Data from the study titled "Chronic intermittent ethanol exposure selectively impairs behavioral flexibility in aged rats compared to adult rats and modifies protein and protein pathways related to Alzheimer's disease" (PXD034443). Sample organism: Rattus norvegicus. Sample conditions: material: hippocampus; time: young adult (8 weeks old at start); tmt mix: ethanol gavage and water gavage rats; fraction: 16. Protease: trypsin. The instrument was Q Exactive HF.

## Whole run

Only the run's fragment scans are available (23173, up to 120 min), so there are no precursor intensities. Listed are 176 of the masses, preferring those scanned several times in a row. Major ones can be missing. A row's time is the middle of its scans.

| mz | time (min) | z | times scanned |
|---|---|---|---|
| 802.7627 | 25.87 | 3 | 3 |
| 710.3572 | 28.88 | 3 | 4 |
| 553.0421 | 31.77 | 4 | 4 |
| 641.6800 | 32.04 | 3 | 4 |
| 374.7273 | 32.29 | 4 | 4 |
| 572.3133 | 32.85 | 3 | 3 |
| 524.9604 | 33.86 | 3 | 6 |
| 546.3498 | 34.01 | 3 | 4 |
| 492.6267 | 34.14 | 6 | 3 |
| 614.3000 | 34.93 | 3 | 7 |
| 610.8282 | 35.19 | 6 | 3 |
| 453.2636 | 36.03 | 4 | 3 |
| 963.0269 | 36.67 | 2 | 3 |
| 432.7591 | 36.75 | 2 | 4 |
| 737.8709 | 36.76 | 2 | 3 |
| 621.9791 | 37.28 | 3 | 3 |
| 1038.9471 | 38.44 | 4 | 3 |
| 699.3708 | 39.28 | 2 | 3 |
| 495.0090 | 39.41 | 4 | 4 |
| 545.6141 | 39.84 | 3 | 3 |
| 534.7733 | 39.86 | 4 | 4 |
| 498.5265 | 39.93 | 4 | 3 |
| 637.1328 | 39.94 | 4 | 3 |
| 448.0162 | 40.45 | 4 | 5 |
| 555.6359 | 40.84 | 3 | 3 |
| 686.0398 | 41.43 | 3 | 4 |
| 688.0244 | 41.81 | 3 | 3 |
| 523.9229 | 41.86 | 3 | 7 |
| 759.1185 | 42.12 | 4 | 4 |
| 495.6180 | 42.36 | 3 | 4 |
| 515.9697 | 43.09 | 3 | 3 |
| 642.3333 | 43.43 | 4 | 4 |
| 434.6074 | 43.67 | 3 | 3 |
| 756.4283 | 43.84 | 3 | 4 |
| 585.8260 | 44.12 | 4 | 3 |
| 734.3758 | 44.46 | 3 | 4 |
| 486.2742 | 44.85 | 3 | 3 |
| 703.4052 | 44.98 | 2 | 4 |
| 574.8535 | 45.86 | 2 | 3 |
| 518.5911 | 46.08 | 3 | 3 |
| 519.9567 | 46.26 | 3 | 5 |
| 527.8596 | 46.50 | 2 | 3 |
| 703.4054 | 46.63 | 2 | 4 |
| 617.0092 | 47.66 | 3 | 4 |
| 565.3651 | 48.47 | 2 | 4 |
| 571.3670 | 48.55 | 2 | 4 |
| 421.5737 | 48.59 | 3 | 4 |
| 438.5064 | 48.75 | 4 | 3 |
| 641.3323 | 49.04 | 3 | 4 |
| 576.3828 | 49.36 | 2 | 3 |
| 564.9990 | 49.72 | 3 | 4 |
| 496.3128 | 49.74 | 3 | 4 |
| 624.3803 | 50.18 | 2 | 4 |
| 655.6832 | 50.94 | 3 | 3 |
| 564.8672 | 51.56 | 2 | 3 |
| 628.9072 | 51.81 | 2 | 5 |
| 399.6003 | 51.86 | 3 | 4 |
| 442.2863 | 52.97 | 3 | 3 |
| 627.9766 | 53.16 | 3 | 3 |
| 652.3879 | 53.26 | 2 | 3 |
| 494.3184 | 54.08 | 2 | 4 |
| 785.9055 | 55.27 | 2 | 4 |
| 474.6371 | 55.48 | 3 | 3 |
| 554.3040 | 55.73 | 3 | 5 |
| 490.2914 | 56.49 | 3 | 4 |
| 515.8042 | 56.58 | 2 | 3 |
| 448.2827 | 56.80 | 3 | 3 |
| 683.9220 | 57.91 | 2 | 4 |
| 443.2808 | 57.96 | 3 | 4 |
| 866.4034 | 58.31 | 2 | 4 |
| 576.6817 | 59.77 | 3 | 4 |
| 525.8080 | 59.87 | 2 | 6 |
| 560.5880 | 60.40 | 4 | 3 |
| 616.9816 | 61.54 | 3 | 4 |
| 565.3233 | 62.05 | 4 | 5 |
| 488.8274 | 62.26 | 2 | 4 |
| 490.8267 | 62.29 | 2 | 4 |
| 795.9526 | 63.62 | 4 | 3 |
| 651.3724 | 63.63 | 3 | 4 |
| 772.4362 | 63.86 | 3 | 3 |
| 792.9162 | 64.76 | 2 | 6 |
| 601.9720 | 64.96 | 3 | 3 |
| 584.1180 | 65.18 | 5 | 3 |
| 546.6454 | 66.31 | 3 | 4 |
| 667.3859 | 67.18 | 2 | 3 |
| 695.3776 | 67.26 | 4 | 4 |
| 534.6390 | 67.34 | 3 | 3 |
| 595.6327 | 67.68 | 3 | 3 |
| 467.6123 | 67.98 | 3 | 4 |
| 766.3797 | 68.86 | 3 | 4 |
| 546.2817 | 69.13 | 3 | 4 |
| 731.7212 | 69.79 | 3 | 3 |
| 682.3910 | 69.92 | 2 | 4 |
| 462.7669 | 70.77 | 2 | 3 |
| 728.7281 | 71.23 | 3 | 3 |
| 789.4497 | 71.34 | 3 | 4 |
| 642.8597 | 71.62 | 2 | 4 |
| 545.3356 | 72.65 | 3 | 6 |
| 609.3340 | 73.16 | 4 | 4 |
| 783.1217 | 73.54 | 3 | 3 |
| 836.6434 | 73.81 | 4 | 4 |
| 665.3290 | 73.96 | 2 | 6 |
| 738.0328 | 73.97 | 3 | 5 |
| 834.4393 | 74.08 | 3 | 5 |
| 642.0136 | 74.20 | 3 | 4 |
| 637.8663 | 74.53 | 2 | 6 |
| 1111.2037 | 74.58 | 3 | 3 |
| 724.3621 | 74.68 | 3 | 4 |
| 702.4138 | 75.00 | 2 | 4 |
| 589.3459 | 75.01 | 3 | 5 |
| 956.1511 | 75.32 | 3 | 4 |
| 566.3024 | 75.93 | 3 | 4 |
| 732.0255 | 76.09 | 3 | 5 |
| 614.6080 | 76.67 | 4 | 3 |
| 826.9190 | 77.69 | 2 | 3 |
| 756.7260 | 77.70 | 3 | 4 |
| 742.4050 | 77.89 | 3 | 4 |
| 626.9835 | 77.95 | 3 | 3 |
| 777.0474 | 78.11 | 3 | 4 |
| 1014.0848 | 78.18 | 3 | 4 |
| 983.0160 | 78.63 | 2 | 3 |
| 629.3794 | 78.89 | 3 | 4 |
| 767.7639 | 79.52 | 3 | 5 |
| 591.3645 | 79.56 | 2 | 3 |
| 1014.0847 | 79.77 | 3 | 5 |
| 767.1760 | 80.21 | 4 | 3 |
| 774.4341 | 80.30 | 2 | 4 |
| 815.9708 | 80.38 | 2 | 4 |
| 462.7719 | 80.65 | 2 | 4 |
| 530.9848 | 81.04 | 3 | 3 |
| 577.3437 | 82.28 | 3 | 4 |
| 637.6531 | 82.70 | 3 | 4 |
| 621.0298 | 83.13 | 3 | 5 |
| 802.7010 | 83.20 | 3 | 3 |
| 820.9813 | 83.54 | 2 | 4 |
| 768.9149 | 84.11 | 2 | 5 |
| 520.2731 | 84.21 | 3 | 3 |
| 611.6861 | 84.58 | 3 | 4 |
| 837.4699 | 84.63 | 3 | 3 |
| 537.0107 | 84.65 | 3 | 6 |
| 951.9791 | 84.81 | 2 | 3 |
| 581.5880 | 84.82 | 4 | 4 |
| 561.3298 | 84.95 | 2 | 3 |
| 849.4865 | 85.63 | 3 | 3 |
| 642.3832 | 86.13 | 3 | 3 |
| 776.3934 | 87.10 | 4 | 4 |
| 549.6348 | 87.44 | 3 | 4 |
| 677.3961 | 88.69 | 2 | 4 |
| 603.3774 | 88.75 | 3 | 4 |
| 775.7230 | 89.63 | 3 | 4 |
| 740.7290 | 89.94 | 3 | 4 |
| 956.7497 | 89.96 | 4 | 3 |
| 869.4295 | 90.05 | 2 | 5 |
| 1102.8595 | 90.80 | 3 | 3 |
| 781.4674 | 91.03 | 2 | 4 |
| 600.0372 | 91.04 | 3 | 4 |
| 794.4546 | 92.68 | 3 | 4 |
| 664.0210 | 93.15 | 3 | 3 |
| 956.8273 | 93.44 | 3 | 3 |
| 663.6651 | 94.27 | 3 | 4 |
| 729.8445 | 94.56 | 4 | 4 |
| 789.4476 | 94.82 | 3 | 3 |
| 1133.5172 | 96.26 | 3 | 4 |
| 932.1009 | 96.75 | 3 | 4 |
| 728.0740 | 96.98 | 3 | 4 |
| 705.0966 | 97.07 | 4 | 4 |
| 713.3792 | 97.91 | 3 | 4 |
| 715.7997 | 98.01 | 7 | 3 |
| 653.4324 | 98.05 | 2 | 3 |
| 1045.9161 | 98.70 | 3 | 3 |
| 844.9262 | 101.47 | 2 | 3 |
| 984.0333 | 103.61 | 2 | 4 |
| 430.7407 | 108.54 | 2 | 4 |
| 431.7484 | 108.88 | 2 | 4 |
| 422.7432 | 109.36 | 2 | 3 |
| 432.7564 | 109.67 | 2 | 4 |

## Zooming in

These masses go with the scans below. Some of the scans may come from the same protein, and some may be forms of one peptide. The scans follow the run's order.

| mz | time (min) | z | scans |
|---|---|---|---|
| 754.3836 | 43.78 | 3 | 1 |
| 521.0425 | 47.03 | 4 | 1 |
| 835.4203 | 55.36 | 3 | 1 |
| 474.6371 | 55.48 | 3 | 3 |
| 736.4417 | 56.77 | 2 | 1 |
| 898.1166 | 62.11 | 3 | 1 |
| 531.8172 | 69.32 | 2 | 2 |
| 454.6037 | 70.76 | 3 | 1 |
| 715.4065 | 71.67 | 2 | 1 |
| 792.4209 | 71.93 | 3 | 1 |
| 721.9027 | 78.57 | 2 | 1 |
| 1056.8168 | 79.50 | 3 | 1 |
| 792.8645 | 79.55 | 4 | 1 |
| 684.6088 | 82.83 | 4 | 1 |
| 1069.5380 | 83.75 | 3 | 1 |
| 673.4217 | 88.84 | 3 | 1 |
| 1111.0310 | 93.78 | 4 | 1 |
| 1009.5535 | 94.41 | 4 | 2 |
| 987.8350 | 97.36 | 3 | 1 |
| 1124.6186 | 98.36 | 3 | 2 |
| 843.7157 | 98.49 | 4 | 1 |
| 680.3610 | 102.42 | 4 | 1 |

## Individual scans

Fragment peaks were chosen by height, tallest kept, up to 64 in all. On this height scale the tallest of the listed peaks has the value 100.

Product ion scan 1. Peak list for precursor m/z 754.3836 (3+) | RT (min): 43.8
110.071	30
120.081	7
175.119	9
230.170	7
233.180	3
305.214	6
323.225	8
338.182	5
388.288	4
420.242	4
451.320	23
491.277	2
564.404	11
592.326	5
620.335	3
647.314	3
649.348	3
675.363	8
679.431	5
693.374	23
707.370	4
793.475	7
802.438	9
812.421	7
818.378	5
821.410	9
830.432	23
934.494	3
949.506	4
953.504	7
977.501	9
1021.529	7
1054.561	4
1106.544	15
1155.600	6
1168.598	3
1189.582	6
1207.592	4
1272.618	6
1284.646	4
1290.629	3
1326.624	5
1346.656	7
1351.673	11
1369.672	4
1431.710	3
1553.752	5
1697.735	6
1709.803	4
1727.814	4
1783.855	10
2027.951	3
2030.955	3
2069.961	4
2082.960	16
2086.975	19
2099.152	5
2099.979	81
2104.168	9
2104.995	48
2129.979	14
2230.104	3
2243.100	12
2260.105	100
Ions assigned: y1 +K(tmtpro) (451.32); y2 +I (564.40); y3 +D (679.43); y4 +N (793.48); y5 +C(cam) (953.50); y6 +T (1054.56); y7 +T (1155.60); y8 +E (1284.65); y9 +F (1431.71); b1 +(tmtpro)-D (420.24); b2 +A (491.28); b3 +T (592.33); b4 +T (693.37); b5 +H (830.43); b6 +F (977.50); b7 +E (1106.54); b8 +T (1207.59); b12 (1697.74); b4-H2O (675.36); b5-H2O (812.42); b8-H2O (1189.58); b9-H2O (1290.63); a5 (802.44); a6 (949.51); imm. H (110.07); imm. F (120.08); tag ion (305.21)
Candidates:
- (tmtpro)-DATTHFETTC(cam)NDIK(tmtpro) | very strong
Source protein: Rab GDP dissociation inhibitor alpha (Gdi1, P50398)

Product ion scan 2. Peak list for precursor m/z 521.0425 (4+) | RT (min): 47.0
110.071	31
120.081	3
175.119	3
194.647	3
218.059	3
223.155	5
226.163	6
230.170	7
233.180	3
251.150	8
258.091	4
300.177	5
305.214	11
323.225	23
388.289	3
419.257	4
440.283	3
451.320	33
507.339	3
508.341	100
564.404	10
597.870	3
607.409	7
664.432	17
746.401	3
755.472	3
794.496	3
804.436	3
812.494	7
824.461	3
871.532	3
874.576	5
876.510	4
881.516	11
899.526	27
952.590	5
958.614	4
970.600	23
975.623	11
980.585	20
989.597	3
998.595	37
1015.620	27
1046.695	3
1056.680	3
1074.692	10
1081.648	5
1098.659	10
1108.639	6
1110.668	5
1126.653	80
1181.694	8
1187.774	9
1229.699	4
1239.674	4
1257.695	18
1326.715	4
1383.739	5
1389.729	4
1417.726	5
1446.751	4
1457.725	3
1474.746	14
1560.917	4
Ions assigned: y1 +K(tmtpro) (451.32); y1++ (226.16); y2 +G (508.34); y3 +V (607.41); y4 +G (664.43); y5 +C(cam) (824.46); b4 (755.47); b5 +G (812.49); b6 +S (899.53); b7 +V (998.60); b8 +Q (1126.65); b9 +M (1257.70); b10 +C(cam) (1417.73); b11 +G (1474.75); b6-H2O (881.52); b7-H2O (980.59); b8-H2O (1108.64); b9-H2O (1239.67); b11-NH3 (1457.73); a6 (871.53); a7 (970.60); a8 (1098.66); a9 (1229.70); a10 (1389.73); a11 (1446.75); internal C(cam)G (218.06); imm. H (110.07); tag ion (305.21)
Candidates:
- (tmtpro)-HLSLGSVQMC(cam)GVGK(tmtpro) | very strong
Source protein: Glycogen debranching enzyme (Agl, A6HVA9)

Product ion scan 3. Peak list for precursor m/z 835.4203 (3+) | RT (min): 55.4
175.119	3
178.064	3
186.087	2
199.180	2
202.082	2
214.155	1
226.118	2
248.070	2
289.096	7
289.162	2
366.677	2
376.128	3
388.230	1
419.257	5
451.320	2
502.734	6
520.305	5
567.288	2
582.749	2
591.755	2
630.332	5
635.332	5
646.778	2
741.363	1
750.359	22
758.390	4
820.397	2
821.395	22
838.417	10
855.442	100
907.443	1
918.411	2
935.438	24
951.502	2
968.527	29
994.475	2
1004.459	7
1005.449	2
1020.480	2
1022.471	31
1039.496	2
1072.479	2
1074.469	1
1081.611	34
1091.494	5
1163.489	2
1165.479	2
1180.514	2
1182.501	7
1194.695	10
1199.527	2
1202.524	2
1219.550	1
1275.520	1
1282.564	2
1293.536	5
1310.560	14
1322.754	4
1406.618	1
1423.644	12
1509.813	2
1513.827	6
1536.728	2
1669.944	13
Ions assigned: y1 +R (175.12); y2 +N (289.16); y3 +V (388.23); y5 +NQ (630.33); y6 +Q (758.39); y7 +P (855.44); y8 +I (968.53); y9 +I (1081.61); y10 +I (1194.70); y11 +Q (1322.75); b1 +(tmtpro)-N (419.26); b2 +T (520.31); b3 +N(deam) (635.33); b4 +D (750.36); b5 +A (821.40); b6 +N (935.44); b7 +S (1022.47); b8 +C(cam) (1182.50); b9 +Q (1310.56); b10 +I (1423.64); b11 +I (1536.73); y6-NH3 (741.36); y7-NH3 (838.42); y8-NH3 (951.50); b6-NH3 (918.41); b7-H2O (1004.46); b7-NH3 (1005.45); b8-NH3 (1165.48); b9-NH3 (1293.54); b10-NH3 (1406.62); a6 (907.44); a7 (994.48); a9 (1282.56); internal AN (186.09); internal NS (202.08); internal PQ (226.12); internal SC(cam) (248.07); internal C(cam)Q (289.10); internal SC(cam)Q (376.13); internal PQNQV (567.29)
Candidates:
- (tmtpro)-NTN(deam)DANSC(cam)QIIIPQNQVNR | very strong
Source protein: Rab GDP dissociation inhibitor alpha (Gdi1, P50398) (or a close relative)

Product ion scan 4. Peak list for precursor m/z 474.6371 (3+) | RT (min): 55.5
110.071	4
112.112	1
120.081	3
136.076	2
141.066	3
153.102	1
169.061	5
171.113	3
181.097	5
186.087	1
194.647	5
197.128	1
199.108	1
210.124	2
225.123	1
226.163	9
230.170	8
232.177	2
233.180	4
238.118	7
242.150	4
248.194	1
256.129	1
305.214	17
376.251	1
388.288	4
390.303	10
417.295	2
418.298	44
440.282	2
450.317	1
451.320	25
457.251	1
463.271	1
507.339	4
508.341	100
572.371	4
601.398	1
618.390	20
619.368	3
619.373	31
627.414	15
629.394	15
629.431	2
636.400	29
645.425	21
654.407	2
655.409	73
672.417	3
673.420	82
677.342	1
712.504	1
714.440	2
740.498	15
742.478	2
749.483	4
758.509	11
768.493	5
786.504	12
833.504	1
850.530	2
Ions assigned: y1 +K(tmtpro) (451.32); y1++ (226.16); y2 +G (508.34); y3 +Q (636.40); y4 +L (749.48); y5 +T (850.53); b1 +(tmtpro)-L (418.30); b3 +GP (572.37); b4 +T (673.42); b5 +L (786.50); y3-H2O (618.39); y3-NH3 (619.37); y5-NH3 (833.50); b4-H2O (655.41); b5-H2O (768.49); a1 (390.30); a4 (645.43); a5 (758.51); internal PT-CO (171.11); internal PT-H2O (181.10); internal QG (186.09); internal PT (199.11); internal GPT-H2O (238.12); internal LQ (242.15); internal GPT (256.13); tag ion (305.21)
Candidates:
- (tmtpro)-LGPTLQGK(tmtpro) | very strong
Source protein: Glycogen debranching enzyme (Agl, A6HVA9)

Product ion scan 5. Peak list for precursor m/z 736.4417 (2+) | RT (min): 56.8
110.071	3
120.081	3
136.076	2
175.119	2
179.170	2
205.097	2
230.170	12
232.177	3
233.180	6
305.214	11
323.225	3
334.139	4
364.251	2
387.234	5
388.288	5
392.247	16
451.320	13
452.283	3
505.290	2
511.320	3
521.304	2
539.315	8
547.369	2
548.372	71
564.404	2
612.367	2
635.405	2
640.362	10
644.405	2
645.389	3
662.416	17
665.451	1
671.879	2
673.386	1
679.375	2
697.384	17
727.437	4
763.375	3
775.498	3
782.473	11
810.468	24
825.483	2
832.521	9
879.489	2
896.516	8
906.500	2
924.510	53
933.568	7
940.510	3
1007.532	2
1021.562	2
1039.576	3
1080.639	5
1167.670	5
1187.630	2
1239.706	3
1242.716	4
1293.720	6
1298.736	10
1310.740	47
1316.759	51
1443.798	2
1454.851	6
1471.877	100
Ions assigned: y1 +K(tmtpro) (451.32); y2 +P (548.37); y3 +N (662.42); y4 +L (775.50); y5 +G (832.52); y6 +T (933.57); y7 +F (1080.64); b1 +(tmtpro)-S (392.25); b2 +F (539.32); b3 +T (640.36); b4 +G (697.38); b5 +L (810.47); b6 +N (924.51); b7 +P (1021.56); y3-H2O (644.41); y3-NH3 (645.39); b2-H2O (521.30); b4-H2O (679.38); b6-H2O (906.50); a1 (364.25); a2 (511.32); a3 (612.37); a5 (782.47); a6 (896.52); p-H2O++ (727.44); p (1471.88); imm. F (120.08); tag ion (305.21)
Candidates:
- (tmtpro)-SFTGLNPK(tmtpro) | very strong
Source protein: Aspartate aminotransferase, cytoplasmic (Got1, P13221)

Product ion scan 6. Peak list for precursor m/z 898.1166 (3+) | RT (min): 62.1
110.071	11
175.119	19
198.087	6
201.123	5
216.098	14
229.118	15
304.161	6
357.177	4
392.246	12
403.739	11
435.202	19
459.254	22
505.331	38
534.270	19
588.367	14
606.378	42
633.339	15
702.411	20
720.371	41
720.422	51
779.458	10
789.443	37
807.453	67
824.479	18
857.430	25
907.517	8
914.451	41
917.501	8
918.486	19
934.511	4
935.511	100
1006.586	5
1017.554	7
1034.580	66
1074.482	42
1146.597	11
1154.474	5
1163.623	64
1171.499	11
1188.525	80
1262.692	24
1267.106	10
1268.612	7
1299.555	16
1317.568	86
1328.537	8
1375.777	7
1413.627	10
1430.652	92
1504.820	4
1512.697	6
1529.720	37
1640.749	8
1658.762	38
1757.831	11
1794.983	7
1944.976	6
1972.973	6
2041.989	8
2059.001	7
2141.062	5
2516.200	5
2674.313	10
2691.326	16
Ions assigned: y1 +R (175.12); y2 +E (304.16); y3 +M (435.20); y4 +V (534.27); y5 +V (633.34); y6 +S (720.37); y7 +H (857.43); y8 +G (914.45); y9 +C(cam) (1074.48); y10 +N (1188.53); y11 +E (1317.57); y12 +L (1430.65); y13 +V (1529.72); y14 +E (1658.76); y15 +V (1757.83); b1 +(tmtpro)-S (392.25); b2 +I (505.33); b3 +T (606.38); b4 +N (720.42); b5 +S (807.45); b6 +Q (935.51); b7 +V (1034.58); b8 +E (1163.62); b9 +V (1262.69); b10 +L (1375.78); b11 +E (1504.82); b15 (1972.97); y10-NH3 (1171.50); y11-H2O (1299.56); y12-NH3 (1413.63); y13-NH3 (1512.70); y14-H2O (1640.75); b3-H2O (588.37); b4-H2O (702.41); b5-H2O (789.44); b6-H2O (917.50); b6-NH3 (918.49); b7-NH3 (1017.55); b8-NH3 (1146.60); b16-H2O (2041.99); b17-H2O (2141.06); a5 (779.46); a6 (907.52); a7 (1006.59); a15 (1944.98); internal TN-H2O (198.09); internal VE-CO (201.12); internal TN (216.10); internal VE (229.12); internal QVE (357.18); imm. H (110.07)
Candidates:
- (tmtpro)-SITNSQVEVLENC(cam)GHSVVMER | very strong
Source protein: Monoacylglycerol lipase ABHD6 (Abhd6, Q5XI64)

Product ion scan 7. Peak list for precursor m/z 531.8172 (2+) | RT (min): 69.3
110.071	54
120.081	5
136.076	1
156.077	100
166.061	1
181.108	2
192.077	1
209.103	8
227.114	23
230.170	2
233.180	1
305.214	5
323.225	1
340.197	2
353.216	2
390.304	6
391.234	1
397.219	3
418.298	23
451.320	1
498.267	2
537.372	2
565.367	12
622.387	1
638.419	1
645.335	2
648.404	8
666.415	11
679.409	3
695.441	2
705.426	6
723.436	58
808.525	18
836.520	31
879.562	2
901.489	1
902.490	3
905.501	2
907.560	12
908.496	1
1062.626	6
Ions assigned: y1 +H (156.08); y2 +A (227.11); y3 +L (340.20); y4 +G (397.22); y5 +T (498.27); y6 +F (645.34); b1 +(tmtpro)-L (418.30); b2 +F (565.37); b3 +T (666.42); b4 +G (723.44); b5 +L (836.52); b6 +A (907.56); y2-H2O (209.10); b3-H2O (648.40); b4-H2O (705.43); a1 (390.30); a2 (537.37); a3 (638.42); a4 (695.44); a5 (808.53); a6 (879.56); p (1062.63); imm. H (110.07); imm. F (120.08); tag ion (305.21)
Candidates:
- (tmtpro)-LFTGLAH | very strong
Source protein: Lambda-crystallin homolog (Cryl1, Q811X6)

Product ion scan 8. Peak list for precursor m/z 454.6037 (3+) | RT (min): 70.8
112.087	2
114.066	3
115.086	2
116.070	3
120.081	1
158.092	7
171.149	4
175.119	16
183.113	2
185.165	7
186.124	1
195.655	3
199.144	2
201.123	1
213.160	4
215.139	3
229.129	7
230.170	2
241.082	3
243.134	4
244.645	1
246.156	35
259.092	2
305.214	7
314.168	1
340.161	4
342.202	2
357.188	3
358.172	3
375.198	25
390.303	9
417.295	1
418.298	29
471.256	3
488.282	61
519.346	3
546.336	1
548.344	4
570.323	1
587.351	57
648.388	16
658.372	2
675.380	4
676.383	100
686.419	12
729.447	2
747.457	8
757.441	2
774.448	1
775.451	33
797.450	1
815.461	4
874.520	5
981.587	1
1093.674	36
Ions assigned: y1 +R (175.12); y2 +A (246.16); y3 +E (375.20); y4 +L (488.28); y4++ (244.65); y5 +V (587.35); y6 +V (686.42); y7 +E (815.46); b1 +(tmtpro)-I (418.30); b3 +EE (676.38); b4 +V (775.45); b5 +V (874.52); y1-NH3 (158.09); y2-NH3 (229.13); y3-H2O (357.19); y3-NH3 (358.17); y4-NH3 (471.26); y5-NH3 (570.32); y7-H2O (797.45); b3-H2O (658.37); b4-H2O (757.44); a1 (390.30); a2 (519.35); a3 (648.39); a4 (747.46); internal VV-CO (171.15); internal VL-CO (185.17); internal VV (199.14); internal VL (213.16); internal LE-CO (215.14); internal EE-H2O (241.08); internal LE (243.13); internal EE (259.09); internal VLE (342.20); imm. R-NH3 (112.09); tag ion (305.21)
Candidates:
- (tmtpro)-IEEVVLEAR | very strong
Source protein: Glycogen debranching enzyme (Agl, A6HVA9)

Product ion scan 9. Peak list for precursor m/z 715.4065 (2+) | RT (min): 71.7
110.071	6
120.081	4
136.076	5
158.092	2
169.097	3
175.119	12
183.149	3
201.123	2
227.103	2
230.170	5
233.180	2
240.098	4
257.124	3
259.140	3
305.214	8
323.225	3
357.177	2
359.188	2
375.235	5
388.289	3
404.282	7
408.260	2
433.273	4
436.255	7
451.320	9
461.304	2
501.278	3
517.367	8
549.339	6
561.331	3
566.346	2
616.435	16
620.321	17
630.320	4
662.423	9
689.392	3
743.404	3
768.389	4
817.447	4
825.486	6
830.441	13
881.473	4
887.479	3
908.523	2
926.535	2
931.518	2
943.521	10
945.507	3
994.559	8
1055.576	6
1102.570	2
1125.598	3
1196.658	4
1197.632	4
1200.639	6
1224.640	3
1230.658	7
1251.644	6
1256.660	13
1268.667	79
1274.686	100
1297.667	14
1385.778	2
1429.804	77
Ions assigned: y1 +R (175.12); y3 +VT (375.24); y6 +YTE (768.39); y7 +L (881.47); y8 +L (994.56); b1 +(tmtpro)-M (436.26); b2 +L (549.34); b3 +L (662.42); b4 +Y (825.49); b5 +T (926.54); b6 +E (1055.58); y1-NH3 (158.09); y2-NH3 (259.14); b5-H2O (908.52); a1 (408.26); p (1429.80); imm. Y (136.08); tag ion (305.21)
Candidates:
- (tmtpro)-MLLYTEVTR | strong
Source protein: Rab GDP dissociation inhibitor alpha (Gdi1, P50398)

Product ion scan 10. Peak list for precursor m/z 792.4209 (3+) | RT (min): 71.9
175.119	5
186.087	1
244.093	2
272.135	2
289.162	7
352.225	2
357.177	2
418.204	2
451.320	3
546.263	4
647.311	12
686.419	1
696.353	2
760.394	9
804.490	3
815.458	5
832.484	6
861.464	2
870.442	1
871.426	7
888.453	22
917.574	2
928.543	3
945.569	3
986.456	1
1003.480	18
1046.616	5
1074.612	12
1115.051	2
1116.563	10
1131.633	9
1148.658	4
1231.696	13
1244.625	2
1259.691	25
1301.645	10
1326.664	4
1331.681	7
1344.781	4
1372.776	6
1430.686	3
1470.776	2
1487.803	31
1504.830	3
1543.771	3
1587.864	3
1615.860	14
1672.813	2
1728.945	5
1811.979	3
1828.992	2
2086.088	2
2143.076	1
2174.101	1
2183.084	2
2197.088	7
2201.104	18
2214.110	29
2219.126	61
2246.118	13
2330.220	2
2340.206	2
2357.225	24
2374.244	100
Ions assigned: y1 +R (175.12); y2 +N (289.16); y3 +E (418.20); y4 +Q (546.26); y5 +T (647.31); y6 +L (760.39); y7 +Q (888.45); y8 +D (1003.48); y9 +L (1116.56); y10 +Q (1244.63); y11 +G (1301.65); y12 +E (1430.69); y13 +L (1543.77); y14 +E (1672.81); b3++ +(tmtpro)-RIE (352.23); b4 +E (832.48); b5 +L (945.57); b6 +E (1074.61); b7 +G (1131.63); b8 +Q (1259.69); b9 +L (1372.78); b10 +D (1487.80); b11 +Q (1615.86); b12 +L (1728.95); y2-NH3 (272.14); y7-H2O (870.44); y7-NH3 (871.43); y8-NH3 (986.46); b3-NH3 (686.42); b4-NH3 (815.46); b5-NH3 (928.54); b10-NH3 (1470.78); b13-H2O (1811.98); a4 (804.49); a5 (917.57); a6 (1046.62); a8 (1231.70); a9 (1344.78); a11 (1587.86); internal GQ (186.09); internal DQ (244.09); internal QLD (357.18)
Candidates:
- (tmtpro)-RIEELEGQLDQLTQENR | very strong
Source protein: IQ motif and Sec7 domain ArfGEF 2 (Iqsec2, A0A8I6GKX8)

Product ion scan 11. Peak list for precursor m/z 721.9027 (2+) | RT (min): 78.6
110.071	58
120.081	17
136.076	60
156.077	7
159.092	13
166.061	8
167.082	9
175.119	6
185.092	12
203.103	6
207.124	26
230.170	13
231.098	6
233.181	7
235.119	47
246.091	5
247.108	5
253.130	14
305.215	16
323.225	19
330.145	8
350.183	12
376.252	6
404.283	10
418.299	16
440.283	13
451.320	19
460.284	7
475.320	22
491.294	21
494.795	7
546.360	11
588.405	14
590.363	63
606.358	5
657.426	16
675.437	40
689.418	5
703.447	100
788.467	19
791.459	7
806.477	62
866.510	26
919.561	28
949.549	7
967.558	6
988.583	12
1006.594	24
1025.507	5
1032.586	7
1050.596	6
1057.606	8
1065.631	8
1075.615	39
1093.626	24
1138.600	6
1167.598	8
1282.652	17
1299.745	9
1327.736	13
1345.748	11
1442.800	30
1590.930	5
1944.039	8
Ions assigned: y2 +HP (253.13); y3 +P (350.18); y10 (1025.51); b1 +(tmtpro)-L (418.30); b2 +G (475.32); b3 +L (588.41); b4 +S (675.44); b5 +M (806.48); b6 +L (919.56); b7 +S (1006.59); b8 +S (1093.63); b10 +PH (1327.74); y2-H2O (235.12); b4-H2O (657.43); b5-H2O (788.47); b7-H2O (988.58); b8-H2O (1075.62); a8 (1065.63); a10 (1299.75); p (1442.80); imm. H (110.07); tag ion (305.22)
Candidates:
- (tmtpro)-LGLSMLSSPHP | very strong
Source protein: Transmembrane protein 14C (Tmem14c, F7FLK4)

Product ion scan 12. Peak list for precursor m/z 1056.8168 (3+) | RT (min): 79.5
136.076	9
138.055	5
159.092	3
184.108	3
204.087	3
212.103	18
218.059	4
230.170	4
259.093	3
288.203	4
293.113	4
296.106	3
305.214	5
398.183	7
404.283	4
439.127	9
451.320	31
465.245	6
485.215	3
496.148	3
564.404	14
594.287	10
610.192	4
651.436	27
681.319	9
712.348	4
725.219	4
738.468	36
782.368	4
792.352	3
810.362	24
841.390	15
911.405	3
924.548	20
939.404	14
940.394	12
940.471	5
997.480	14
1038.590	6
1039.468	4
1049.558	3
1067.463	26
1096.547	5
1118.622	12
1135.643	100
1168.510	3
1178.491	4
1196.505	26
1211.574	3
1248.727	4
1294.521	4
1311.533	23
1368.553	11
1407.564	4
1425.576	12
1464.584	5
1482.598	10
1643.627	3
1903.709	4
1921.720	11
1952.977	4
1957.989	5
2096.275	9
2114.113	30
Ions assigned: y1 +K(tmtpro) (451.32); y2 +L (564.40); y3 +S (651.44); y4 +S (738.47); y5 +W (924.55); y6 +N (1038.59); y7 +P (1135.64); y8 +I (1248.73); b1 +(tmtpro)-C(cam) (465.25); b2 +E (594.29); b3 +S (681.32); b4 +E (810.36); b5 +E (939.40); b6 +Q (1067.46); b7 +E (1196.51); b8 +D (1311.53); b9 +G (1368.55); b10 +G (1425.58); b11 +G (1482.60); y7-NH3 (1118.62); b4-H2O (792.35); b7-H2O (1178.49); b10-H2O (1407.56); b11-H2O (1464.58); a4 (782.37); a5 (911.41); a6 (1039.47); a7 (1168.51); internal PN-CO (184.11); internal PN (212.10); internal GC(cam) (218.06); internal EE (259.09); internal PNW (398.18); internal C(cam)YD (439.13); internal PNWS (485.22); internal GC(cam)YD (496.15); imm. Y (136.08); imm. W (159.09); tag ion (305.21)
Candidates:
- (tmtpro)-C(cam)ESEEQEDGGGC(cam)YDIPNWSSLK(tmtpro) | very strong
Source protein: Glycogen debranching enzyme (Agl, A6HVA9)

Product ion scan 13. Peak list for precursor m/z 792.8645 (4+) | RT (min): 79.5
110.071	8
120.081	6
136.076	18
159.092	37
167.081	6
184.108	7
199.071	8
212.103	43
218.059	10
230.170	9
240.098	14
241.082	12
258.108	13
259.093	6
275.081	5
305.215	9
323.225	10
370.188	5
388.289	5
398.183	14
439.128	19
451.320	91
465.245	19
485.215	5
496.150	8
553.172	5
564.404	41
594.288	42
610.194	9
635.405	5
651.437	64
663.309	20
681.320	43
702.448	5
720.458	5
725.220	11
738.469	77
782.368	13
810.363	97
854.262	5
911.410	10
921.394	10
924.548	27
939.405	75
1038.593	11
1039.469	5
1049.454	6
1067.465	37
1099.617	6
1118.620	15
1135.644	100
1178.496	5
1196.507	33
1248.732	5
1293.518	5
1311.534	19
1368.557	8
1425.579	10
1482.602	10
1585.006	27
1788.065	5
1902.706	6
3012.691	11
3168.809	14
The same neutral mass as scan 12, in a different charge state and at about the same time. Recurring here: scan 12's y1, y2, y3, y4, y5, y6, y7 and y8.
Ions assigned: y1 +K(tmtpro) (451.32); y2 +L (564.40); y3 +S (651.44); y4 +S (738.47); y5 +W (924.55); y6 +N (1038.59); y7 +P (1135.64); y8 +I (1248.73); b1 +(tmtpro)-C(cam) (465.25); b2 +E (594.29); b3 +S (681.32); b4 +E (810.36); b5 +E (939.41); b6 +Q (1067.47); b7 +E (1196.51); b8 +D (1311.53); b9 +G (1368.56); b10 +G (1425.58); b11 +G (1482.60); y4-H2O (720.46); y7-NH3 (1118.62); b3-H2O (663.31); b5-H2O (921.39); b6-H2O (1049.45); b7-H2O (1178.50); b8-H2O (1293.52); b14-H2O (1902.71); a4 (782.37); a5 (911.41); a6 (1039.47); internal PN-CO (184.11); internal PN (212.10); internal GC(cam) (218.06); internal EQ-H2O (240.10); internal EE-H2O (241.08); internal EQ (258.11); internal EE (259.09); internal GGC(cam) (275.08); internal PNW (398.18); internal C(cam)YD (439.13); internal PNWS (485.22); internal GC(cam)YD (496.15); imm. Y (136.08); imm. W (159.09); tag ion (305.22)
Candidates:
- (tmtpro)-C(cam)ESEEQEDGGGC(cam)YDIPNWSSLK(tmtpro) | very strong
Source protein: Glycogen debranching enzyme (Agl, A6HVA9)

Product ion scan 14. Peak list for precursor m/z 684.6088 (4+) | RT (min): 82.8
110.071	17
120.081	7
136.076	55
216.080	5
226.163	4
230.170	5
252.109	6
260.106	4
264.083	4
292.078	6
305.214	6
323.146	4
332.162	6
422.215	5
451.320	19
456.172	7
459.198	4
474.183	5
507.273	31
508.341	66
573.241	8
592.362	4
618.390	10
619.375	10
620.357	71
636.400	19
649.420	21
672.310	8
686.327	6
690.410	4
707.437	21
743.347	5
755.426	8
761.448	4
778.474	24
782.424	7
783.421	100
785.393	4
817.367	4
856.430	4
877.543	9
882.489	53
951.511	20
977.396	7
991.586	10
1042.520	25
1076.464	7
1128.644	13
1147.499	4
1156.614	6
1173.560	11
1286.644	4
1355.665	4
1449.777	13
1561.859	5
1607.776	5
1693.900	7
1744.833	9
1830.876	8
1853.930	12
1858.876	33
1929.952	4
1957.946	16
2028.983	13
Ions assigned: y1 +K(tmtpro) (451.32); y1++ (226.16); y2 +G (508.34); y3 +Q (636.40); y4 +A (707.44); y5 +A (778.47); y6 +V (877.54); y7 +N (991.59); y8 +H (1128.64); y11 +SYA (1449.78); y13 +MI (1693.90); y14 +C(cam) (1853.93); b2 +(tmtpro)-SD (507.27); b3 +I (620.36); b4 +Y (783.42); b5 +V (882.49); b6 +C(cam) (1042.52); b7 +M (1173.56); b8 +I (1286.64); b11 +SYA (1607.78); b12 +H (1744.83); b13 +N (1858.88); b14 +V (1957.95); b15 +A (2028.98); y3-H2O (618.39); y3-NH3 (619.38); y4-NH3 (690.41); y5-NH3 (761.45); b9-H2O (1355.67); a3 (592.36); a4 (755.43); a13 (1830.88); a14 (1929.95); internal HN (252.11); internal VC(cam) (260.11); internal C(cam)M-CO (264.08); internal C(cam)M (292.08); internal AHN (323.15); internal MIS (332.16); internal AHNV (422.22); internal SYAH (459.20); imm. H (110.07); imm. Y (136.08); tag ion (305.21)
Candidates:
- (tmtpro)-SDIYVC(cam)MISYAHNVAAQGK(tmtpro) | very strong
Source protein: Rab GDP dissociation inhibitor alpha (Gdi1, P50398)

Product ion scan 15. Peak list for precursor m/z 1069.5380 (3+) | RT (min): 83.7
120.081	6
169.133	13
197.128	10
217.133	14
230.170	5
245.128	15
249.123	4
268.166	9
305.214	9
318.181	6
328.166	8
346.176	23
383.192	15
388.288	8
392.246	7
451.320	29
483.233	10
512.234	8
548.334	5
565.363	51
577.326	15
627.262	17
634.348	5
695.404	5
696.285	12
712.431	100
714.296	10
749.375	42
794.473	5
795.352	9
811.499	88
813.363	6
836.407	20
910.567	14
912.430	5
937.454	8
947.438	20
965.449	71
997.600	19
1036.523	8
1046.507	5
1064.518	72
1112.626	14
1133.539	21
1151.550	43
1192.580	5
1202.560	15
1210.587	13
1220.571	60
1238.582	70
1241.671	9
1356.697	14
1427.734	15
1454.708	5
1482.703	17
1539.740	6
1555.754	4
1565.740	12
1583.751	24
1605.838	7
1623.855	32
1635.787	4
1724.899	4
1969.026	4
Ions assigned: y1 +K(tmtpro) (451.32); y2 +N (565.36); y3 +F (712.43); y4 +V (811.50); y5 +V (910.57); y6 +S (997.60); y7 +D (1112.63); y8 +E (1241.67); y9 +D (1356.70); y10 +A (1427.73); y12 +PV (1623.86); y13 +T (1724.90); y15 +PF (1969.03); b1 +(tmtpro)-S (392.25); b3 +GQ (577.33); b4 +G (634.35); b5 +D (749.38); b6 +S (836.41); b7 +E (965.45); b8 +V (1064.52); b9 +S (1151.55); b10 +S (1238.58); b12 +PF (1482.70); b13 +T (1583.75); y2-NH3 (548.33); y3-NH3 (695.40); y4-NH3 (794.47); y12-H2O (1605.84); b7-H2O (947.44); b8-H2O (1046.51); b9-H2O (1133.54); b10-H2O (1220.57); b13-H2O (1565.74); a7 (937.45); a8 (1036.52); a10 (1210.59); a12 (1454.71); a13 (1555.75); internal PV-CO (169.13); internal PV (197.13); internal PF-CO (217.13); internal PF (245.13); internal FT (249.12); internal PVA (268.17); internal PFT-H2O (328.17); internal PFT (346.18); internal PVAD (383.19); internal PVADE (512.23); internal PVADED (627.26); imm. F (120.08); tag ion (305.21)
Candidates:
- (tmtpro)-SGQGDSEVSSPFTPVADEDSVVFNK(tmtpro) | very strong
Source protein: RAB GTPase activating protein 1 (Rabgap1, D3ZX42)

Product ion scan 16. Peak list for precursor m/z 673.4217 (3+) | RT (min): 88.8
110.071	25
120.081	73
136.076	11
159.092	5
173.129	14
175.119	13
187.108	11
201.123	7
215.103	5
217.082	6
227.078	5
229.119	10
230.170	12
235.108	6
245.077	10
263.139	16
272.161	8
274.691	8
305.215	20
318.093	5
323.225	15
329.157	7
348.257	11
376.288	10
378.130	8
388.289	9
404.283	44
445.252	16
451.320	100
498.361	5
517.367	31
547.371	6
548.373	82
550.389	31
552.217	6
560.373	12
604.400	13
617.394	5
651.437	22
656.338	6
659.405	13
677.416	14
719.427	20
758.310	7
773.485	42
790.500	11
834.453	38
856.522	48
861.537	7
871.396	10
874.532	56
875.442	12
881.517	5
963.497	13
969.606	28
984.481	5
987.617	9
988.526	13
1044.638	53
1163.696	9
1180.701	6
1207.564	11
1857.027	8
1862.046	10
Ions assigned: y1 +K(tmtpro) (451.32); y2 +P (548.37); y2++ (274.69); y3 +E (677.42); y4 +I (790.50); y5 +A (861.54); b3 +(tmtpro)-ALA (560.37); b4 +G (617.39); b6 +GV (773.49); b7 +T (874.53); b8 +L (987.62); b9 +G (1044.64); y3-H2O (659.41); b7-H2O (856.52); b8-H2O (969.61); a1 (348.26); internal VT-CO (173.13); internal VT (201.12); internal TLG (272.16); tag ion (305.22)
Candidates:
- (tmtpro)-ALAGGVTLGLAIEPK(tmtpro) | very strong
Source protein: Actin filament-associated protein 1 (Afap1, Q8VH46)

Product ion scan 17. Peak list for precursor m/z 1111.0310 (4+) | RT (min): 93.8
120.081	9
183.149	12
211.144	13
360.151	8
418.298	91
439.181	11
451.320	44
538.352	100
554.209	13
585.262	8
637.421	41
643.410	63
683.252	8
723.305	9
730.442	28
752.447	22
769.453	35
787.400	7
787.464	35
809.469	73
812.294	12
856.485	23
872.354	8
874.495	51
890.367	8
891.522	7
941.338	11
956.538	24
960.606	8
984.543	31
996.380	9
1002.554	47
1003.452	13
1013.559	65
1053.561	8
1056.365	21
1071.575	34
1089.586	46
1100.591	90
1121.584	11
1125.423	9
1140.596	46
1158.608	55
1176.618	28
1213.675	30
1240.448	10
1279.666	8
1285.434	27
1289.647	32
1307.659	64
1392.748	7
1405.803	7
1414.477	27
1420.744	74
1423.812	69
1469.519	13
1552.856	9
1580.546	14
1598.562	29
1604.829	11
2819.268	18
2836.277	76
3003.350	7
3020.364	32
Ions assigned: y1 +K(tmtpro) (451.32); y2 +S (538.35); y3 +V (637.42); y4 +D (752.45); y5 +G (809.47); y6 +F (956.54); y7 +G (1013.56); y8 +S (1100.59); y9 +L (1213.68); y11 +PL (1423.81); y12 +E (1552.86); b1 +(tmtpro)-L (418.30); b3 +PQ (643.41); b4 +S (730.44); b5 +G (787.46); b6 +S (874.50); b7 +Q (1002.55); b8 +S (1089.59); b9 +S (1176.62); b10 +M (1307.66); b11 +I (1420.74); b13 +PS (1604.83); y11-H2O (1405.80); y23-H2O (2819.27); y25-H2O (3003.35); b5-H2O (769.45); b6-H2O (856.49); b7-H2O (984.54); b8-H2O (1071.58); b9-H2O (1158.61); b10-H2O (1289.65); a10 (1279.67); a11 (1392.75); internal IP-CO (183.15); internal IP (211.14); internal QSGS (360.15); internal PPED (439.18); internal PPEDD (554.21); internal PQSGSQ (585.26); internal PPEDDE (683.25); imm. F (120.08)
Candidates:
- (tmtpro)-LPQSGSQSSMIPSPPEDDEEEDNDEPLLSGFGDVSK(tmtpro) | very strong
Source protein: RAB GTPase activating protein 1 (Rabgap1, D3ZX42)

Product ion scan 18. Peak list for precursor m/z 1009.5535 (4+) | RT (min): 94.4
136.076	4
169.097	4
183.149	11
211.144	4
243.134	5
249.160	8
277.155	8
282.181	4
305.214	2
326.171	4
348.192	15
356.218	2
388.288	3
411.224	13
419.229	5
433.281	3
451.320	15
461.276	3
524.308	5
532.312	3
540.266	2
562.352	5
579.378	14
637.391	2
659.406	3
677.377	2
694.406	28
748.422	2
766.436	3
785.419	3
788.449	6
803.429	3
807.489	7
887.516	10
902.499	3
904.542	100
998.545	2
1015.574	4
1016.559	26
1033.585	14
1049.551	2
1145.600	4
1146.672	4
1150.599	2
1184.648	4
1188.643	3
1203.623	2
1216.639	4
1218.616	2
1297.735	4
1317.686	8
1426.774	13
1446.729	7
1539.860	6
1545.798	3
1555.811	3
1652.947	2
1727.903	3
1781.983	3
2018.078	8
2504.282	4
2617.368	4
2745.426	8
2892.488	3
Ions assigned: y1 +K(tmtpro) (451.32); y2 +Q (579.38); y3 +D (694.41); y4 +I (807.49); y5 +P (904.54); y6 +E (1033.59); y7 +L (1146.67); b2 +YI (277.16); b3 +A (348.19); b4 +I (461.28); b5 +A (532.31); b10 (1049.55); b11 +T (1150.60); y2-NH3 (562.35); y3-NH3 (677.38); y5-NH3 (887.52); y6-H2O (1015.57); y6-NH3 (1016.56); y12-NH3 (1652.95); y13-NH3 (1781.98); b8-H2O (803.43); b9-H2O (902.50); b12-H2O (1203.62); a2 (249.16); a4 (433.28); internal PA (169.10); internal PI-CO (183.15); internal PI (211.14); internal LE (243.13); internal PAL (282.18); internal VEP (326.17); internal LEL (356.22); internal EPAL (411.22); internal PALEL (524.31); internal PALELL (637.39); internal PEK(tmtpro) (659.41); internal EPEK(tmtpro) (788.45); imm. Y (136.08); tag ion (305.21)
Candidates:
- YIAIASTTVETAEPEK(tmtpro)EVEPALELLEPIDQK(tmtpro) | strong
Source protein: Rab GDP dissociation inhibitor alpha (Gdi1, P50398)

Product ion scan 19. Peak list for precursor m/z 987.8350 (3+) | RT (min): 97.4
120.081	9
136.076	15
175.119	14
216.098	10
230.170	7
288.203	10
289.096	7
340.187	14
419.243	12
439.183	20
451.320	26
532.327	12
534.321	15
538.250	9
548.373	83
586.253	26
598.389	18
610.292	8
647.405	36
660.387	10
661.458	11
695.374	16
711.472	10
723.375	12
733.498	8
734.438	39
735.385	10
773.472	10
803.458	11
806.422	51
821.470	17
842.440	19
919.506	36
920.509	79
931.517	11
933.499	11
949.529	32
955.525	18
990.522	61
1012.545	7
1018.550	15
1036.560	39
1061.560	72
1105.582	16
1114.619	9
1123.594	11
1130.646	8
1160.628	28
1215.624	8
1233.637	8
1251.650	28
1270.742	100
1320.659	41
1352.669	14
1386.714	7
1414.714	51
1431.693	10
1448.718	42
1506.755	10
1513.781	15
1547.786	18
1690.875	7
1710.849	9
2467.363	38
Ions assigned: y1 +R (175.12); y2 +L (288.20); y3 +M (419.24); y4 +L (532.33); y5 +Q (660.39); y6 +L (773.47); y7 +C(cam) (933.50); y8 +G (990.52); y9 +A (1061.56); y10 +V (1160.63); y11 +C(cam) (1320.66); y12 +Q (1448.72); y13 +V (1547.79); y14 +Y (1710.85); b2 +(tmtpro)-TQ (534.32); b3 +L (647.41); b4 +S (734.44); b5 +S (821.47); b6 +Q (949.53); b7 +S (1036.56); b8 +S (1123.59); b9 +Q (1251.65); b10 +Y (1414.71); b11 +V (1513.78); y12-NH3 (1431.69); b5-H2O (803.46); b6-H2O (931.52); b7-H2O (1018.55); b8-H2O (1105.58); b9-H2O (1233.64); a10 (1386.71); internal SQ (216.10); internal QC(cam) (289.10); imm. Y (136.08)
Candidates:
- (tmtpro)-TQLSSQSSQYVQC(cam)VAGC(cam)LQLMLR | very strong
Source protein: V-type proton ATPase subunit H (Atp6v1h, A0A8I6ACJ2)
Looks chimeric with: (tmtpro)-EAETALPIEMDLAPPEDVALPK(tmtpro) [z=3] - y1 (451.32); y2 (548.37); y3 (661.46); b4 (735.39); b5 (806.42); b6 (919.51)

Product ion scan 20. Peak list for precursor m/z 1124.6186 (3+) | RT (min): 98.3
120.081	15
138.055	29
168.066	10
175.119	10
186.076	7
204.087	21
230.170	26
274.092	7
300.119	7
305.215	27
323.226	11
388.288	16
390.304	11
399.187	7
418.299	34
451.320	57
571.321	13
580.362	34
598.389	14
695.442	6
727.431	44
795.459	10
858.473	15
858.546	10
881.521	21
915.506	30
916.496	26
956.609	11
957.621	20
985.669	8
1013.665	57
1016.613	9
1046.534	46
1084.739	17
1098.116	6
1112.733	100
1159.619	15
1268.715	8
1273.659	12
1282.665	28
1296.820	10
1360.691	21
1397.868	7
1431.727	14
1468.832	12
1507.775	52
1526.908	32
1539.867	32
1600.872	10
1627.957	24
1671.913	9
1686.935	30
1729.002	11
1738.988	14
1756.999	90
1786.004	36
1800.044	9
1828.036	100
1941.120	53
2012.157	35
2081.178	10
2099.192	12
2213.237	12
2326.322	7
Ions assigned: y1 +K(tmtpro) (451.32); y2 +E (580.36); y3 +F (727.43); y4 +M (858.47); y6 +MG (1046.53); y7 +L (1159.62); y8 +N (1273.66); y9 +S (1360.69); y10 +A (1431.73); b1 +(tmtpro)-I (418.30); b3 +YK(tmtpro) (1013.67); b4 +V (1112.73); b6 +PS (1296.82); b7 +T (1397.87); b8 +E (1526.91); b9 +T (1627.96); b10 +E (1757.00); b11 +A (1828.04); b12 +L (1941.12); b13 +A (2012.16); b14 +S (2099.19); b15 +N (2213.24); b16 +L (2326.32); b10-H2O (1738.99); b14-H2O (2081.18); b15-H2O++ (1098.12); a1 (390.30); a3 (985.67); a4 (1084.74); a10 (1729.00); a11 (1800.04); internal YK(tmtpro)V (695.44); imm. F (120.08); tag ion (305.22)
Candidates:
- (tmtpro)-IYK(tmtpro)VPSTETEALASNLMGMFEK(tmtpro) | very strong
Source protein: Rab GDP dissociation inhibitor alpha (Gdi1, P50398)

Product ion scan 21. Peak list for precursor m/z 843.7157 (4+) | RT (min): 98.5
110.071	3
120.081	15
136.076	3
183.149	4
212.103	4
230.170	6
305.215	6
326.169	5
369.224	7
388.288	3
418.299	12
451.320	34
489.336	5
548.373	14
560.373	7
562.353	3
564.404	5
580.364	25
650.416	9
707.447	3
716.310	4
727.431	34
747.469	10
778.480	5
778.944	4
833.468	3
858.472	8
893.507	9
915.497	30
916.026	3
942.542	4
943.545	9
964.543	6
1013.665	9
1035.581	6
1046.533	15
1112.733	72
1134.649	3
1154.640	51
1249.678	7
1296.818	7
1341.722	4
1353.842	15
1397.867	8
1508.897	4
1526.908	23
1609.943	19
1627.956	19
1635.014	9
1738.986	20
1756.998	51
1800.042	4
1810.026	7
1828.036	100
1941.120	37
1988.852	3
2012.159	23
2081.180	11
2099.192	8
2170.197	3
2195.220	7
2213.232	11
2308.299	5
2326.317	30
Same neutral mass as scan 20, in a different charge state and at about the same time. Shared peaks include that scan's b14, b15, b16, y1, y2, y3, y4 and y6.
Ions assigned: y1 +K(tmtpro) (451.32); y2 +E (580.36); y3 +F (727.43); y4 +M (858.47); y5 +G (915.50); y6 +M (1046.53); b1 +(tmtpro)-I (418.30); b3 +YK(tmtpro) (1013.67); b4 +V (1112.73); b6 +PS (1296.82); b7 +T (1397.87); b8 +E (1526.91); b9 +T (1627.96); b10 +E (1757.00); b11 +A (1828.04); b12 +L (1941.12); b13 +A (2012.16); b14 +S (2099.19); b15 +N (2213.23); b16 +L (2326.32); y2-H2O (562.35); b8-H2O (1508.90); b9-H2O (1609.94); b10-H2O (1738.99); b11-H2O (1810.03); b14-H2O (2081.18); b15-H2O (2195.22); b16-H2O (2308.30); a11 (1800.04); imm. F (120.08); imm. Y (136.08); tag ion (305.22)
Candidates:
- (tmtpro)-IYK(tmtpro)VPSTETEALASNLMGMFEK(tmtpro) | very strong
Source protein: Rab GDP dissociation inhibitor alpha (Gdi1, P50398)

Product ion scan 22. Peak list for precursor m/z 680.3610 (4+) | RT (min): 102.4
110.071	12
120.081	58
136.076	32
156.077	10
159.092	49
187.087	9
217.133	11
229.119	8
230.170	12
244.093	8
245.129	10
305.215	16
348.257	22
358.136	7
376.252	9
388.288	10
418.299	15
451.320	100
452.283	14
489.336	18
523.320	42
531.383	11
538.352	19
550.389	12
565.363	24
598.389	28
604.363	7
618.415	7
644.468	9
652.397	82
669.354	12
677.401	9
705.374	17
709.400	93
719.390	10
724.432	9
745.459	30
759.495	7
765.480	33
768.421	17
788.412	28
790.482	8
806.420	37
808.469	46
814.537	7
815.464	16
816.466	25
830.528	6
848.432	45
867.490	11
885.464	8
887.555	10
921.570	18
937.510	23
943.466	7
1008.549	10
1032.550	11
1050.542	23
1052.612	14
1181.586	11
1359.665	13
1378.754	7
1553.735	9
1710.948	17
Ions assigned: y1 +K(tmtpro) (451.32); y2 +N (565.36); y3 +S (652.40); y4 +L (765.48); y6 +GV (921.57); y7 +M (1052.61); b1 +(tmtpro)-F (452.28); b2 +A (523.32); b3 +W (709.40); b4 +V (808.47); b5 +E (937.51); b6 +A (1008.55); b11 (1553.74); internal VE (229.12); internal ADG (244.09); imm. F (120.08); imm. W (159.09); tag ion (305.22)
Candidates:
- (tmtpro)-FAWVEADGVNC(cam)IMGVLSNK(tmtpro) | very strong
Source protein: V-type proton ATPase subunit H (Atp6v1h, A0A8I6ACJ2)

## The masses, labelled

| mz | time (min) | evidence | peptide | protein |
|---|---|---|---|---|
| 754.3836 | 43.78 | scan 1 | (tmtpro)-DATTHFETTC(cam)NDIK(tmtpro) | Gdi1 |
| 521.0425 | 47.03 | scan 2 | (tmtpro)-HLSLGSVQMC(cam)GVGK(tmtpro) | Agl |
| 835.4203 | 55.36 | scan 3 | (tmtpro)-NTN(deam)DANSC(cam)QIIIPQNQVNR | Gdi1 (or a close relative) |
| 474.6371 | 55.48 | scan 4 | (tmtpro)-LGPTLQGK(tmtpro) | Agl |
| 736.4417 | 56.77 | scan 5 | (tmtpro)-SFTGLNPK(tmtpro) | Got1 |
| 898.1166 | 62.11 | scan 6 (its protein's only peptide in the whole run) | (tmtpro)-SITNSQVEVLENC(cam)GHSVVMER | Abhd6 (rests on one peptide) |
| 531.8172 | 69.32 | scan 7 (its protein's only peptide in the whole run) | (tmtpro)-LFTGLAH | Cryl1 (rests on one peptide) |
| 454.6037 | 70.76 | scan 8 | (tmtpro)-IEEVVLEAR | Agl |
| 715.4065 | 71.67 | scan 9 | (tmtpro)-MLLYTEVTR | Gdi1 |
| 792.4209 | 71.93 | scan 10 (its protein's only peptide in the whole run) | (tmtpro)-RIEELEGQLDQLTQENR | Iqsec2 (rests on one peptide) |
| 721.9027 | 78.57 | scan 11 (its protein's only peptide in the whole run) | (tmtpro)-LGLSMLSSPHP | Tmem14c (rests on one peptide) |
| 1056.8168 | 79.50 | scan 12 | (tmtpro)-C(cam)ESEEQEDGGGC(cam)YDIPNWSSLK(tmtpro) | Agl |
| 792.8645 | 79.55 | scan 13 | (tmtpro)-C(cam)ESEEQEDGGGC(cam)YDIPNWSSLK(tmtpro) | Agl |
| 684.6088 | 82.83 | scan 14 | (tmtpro)-SDIYVC(cam)MISYAHNVAAQGK(tmtpro) | Gdi1 |
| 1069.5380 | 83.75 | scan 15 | (tmtpro)-SGQGDSEVSSPFTPVADEDSVVFNK(tmtpro) | Rabgap1 |
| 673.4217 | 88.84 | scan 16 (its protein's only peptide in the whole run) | (tmtpro)-ALAGGVTLGLAIEPK(tmtpro) | Afap1 (rests on one peptide) |
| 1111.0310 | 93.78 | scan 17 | (tmtpro)-LPQSGSQSSMIPSPPEDDEEEDNDEPLLSGFGDVSK(tmtpro) | Rabgap1 |
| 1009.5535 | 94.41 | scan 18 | YIAIASTTVETAEPEK(tmtpro)EVEPALELLEPIDQK(tmtpro) | Gdi1 |
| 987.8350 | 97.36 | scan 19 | (tmtpro)-TQLSSQSSQYVQC(cam)VAGC(cam)LQLMLR | Atp6v1h |
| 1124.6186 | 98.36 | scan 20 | (tmtpro)-IYK(tmtpro)VPSTETEALASNLMGMFEK(tmtpro) | Gdi1 |
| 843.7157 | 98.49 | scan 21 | (tmtpro)-IYK(tmtpro)VPSTETEALASNLMGMFEK(tmtpro) | Gdi1 |
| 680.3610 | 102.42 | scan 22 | (tmtpro)-FAWVEADGVNC(cam)IMGVLSNK(tmtpro) | Atp6v1h |

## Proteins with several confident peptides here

- Scans 1, 3, 9, 14, 18, 20 and 21: 6 peptides of Rab GDP dissociation inhibitor alpha (Gdi1, P50398). These scans cover residues 90-98, 116-137, 310-328, 330-379 and 405-418 of its 447 residues. 1 of the peptides could also come from a close relative.
- Scans 2, 4, 8, 12 and 13: 4 peptides of Glycogen debranching enzyme (Agl, A6HVA9). These scans cover residues 35-42, 772-780, 911-932 and 1039-1052 of its 1532 residues.
- Scans 15 and 17: 2 peptides of RAB GTPase activating protein 1 (Rabgap1, D3ZX42). These scans cover residues 121-145 and 492-527 of its 1065 residues.
- Scans 19 and 22: 2 peptides of V-type proton ATPase subunit H (Atp6v1h, A0A8I6ACJ2). These scans cover residues 170-192 and 198-216 of its 485 residues.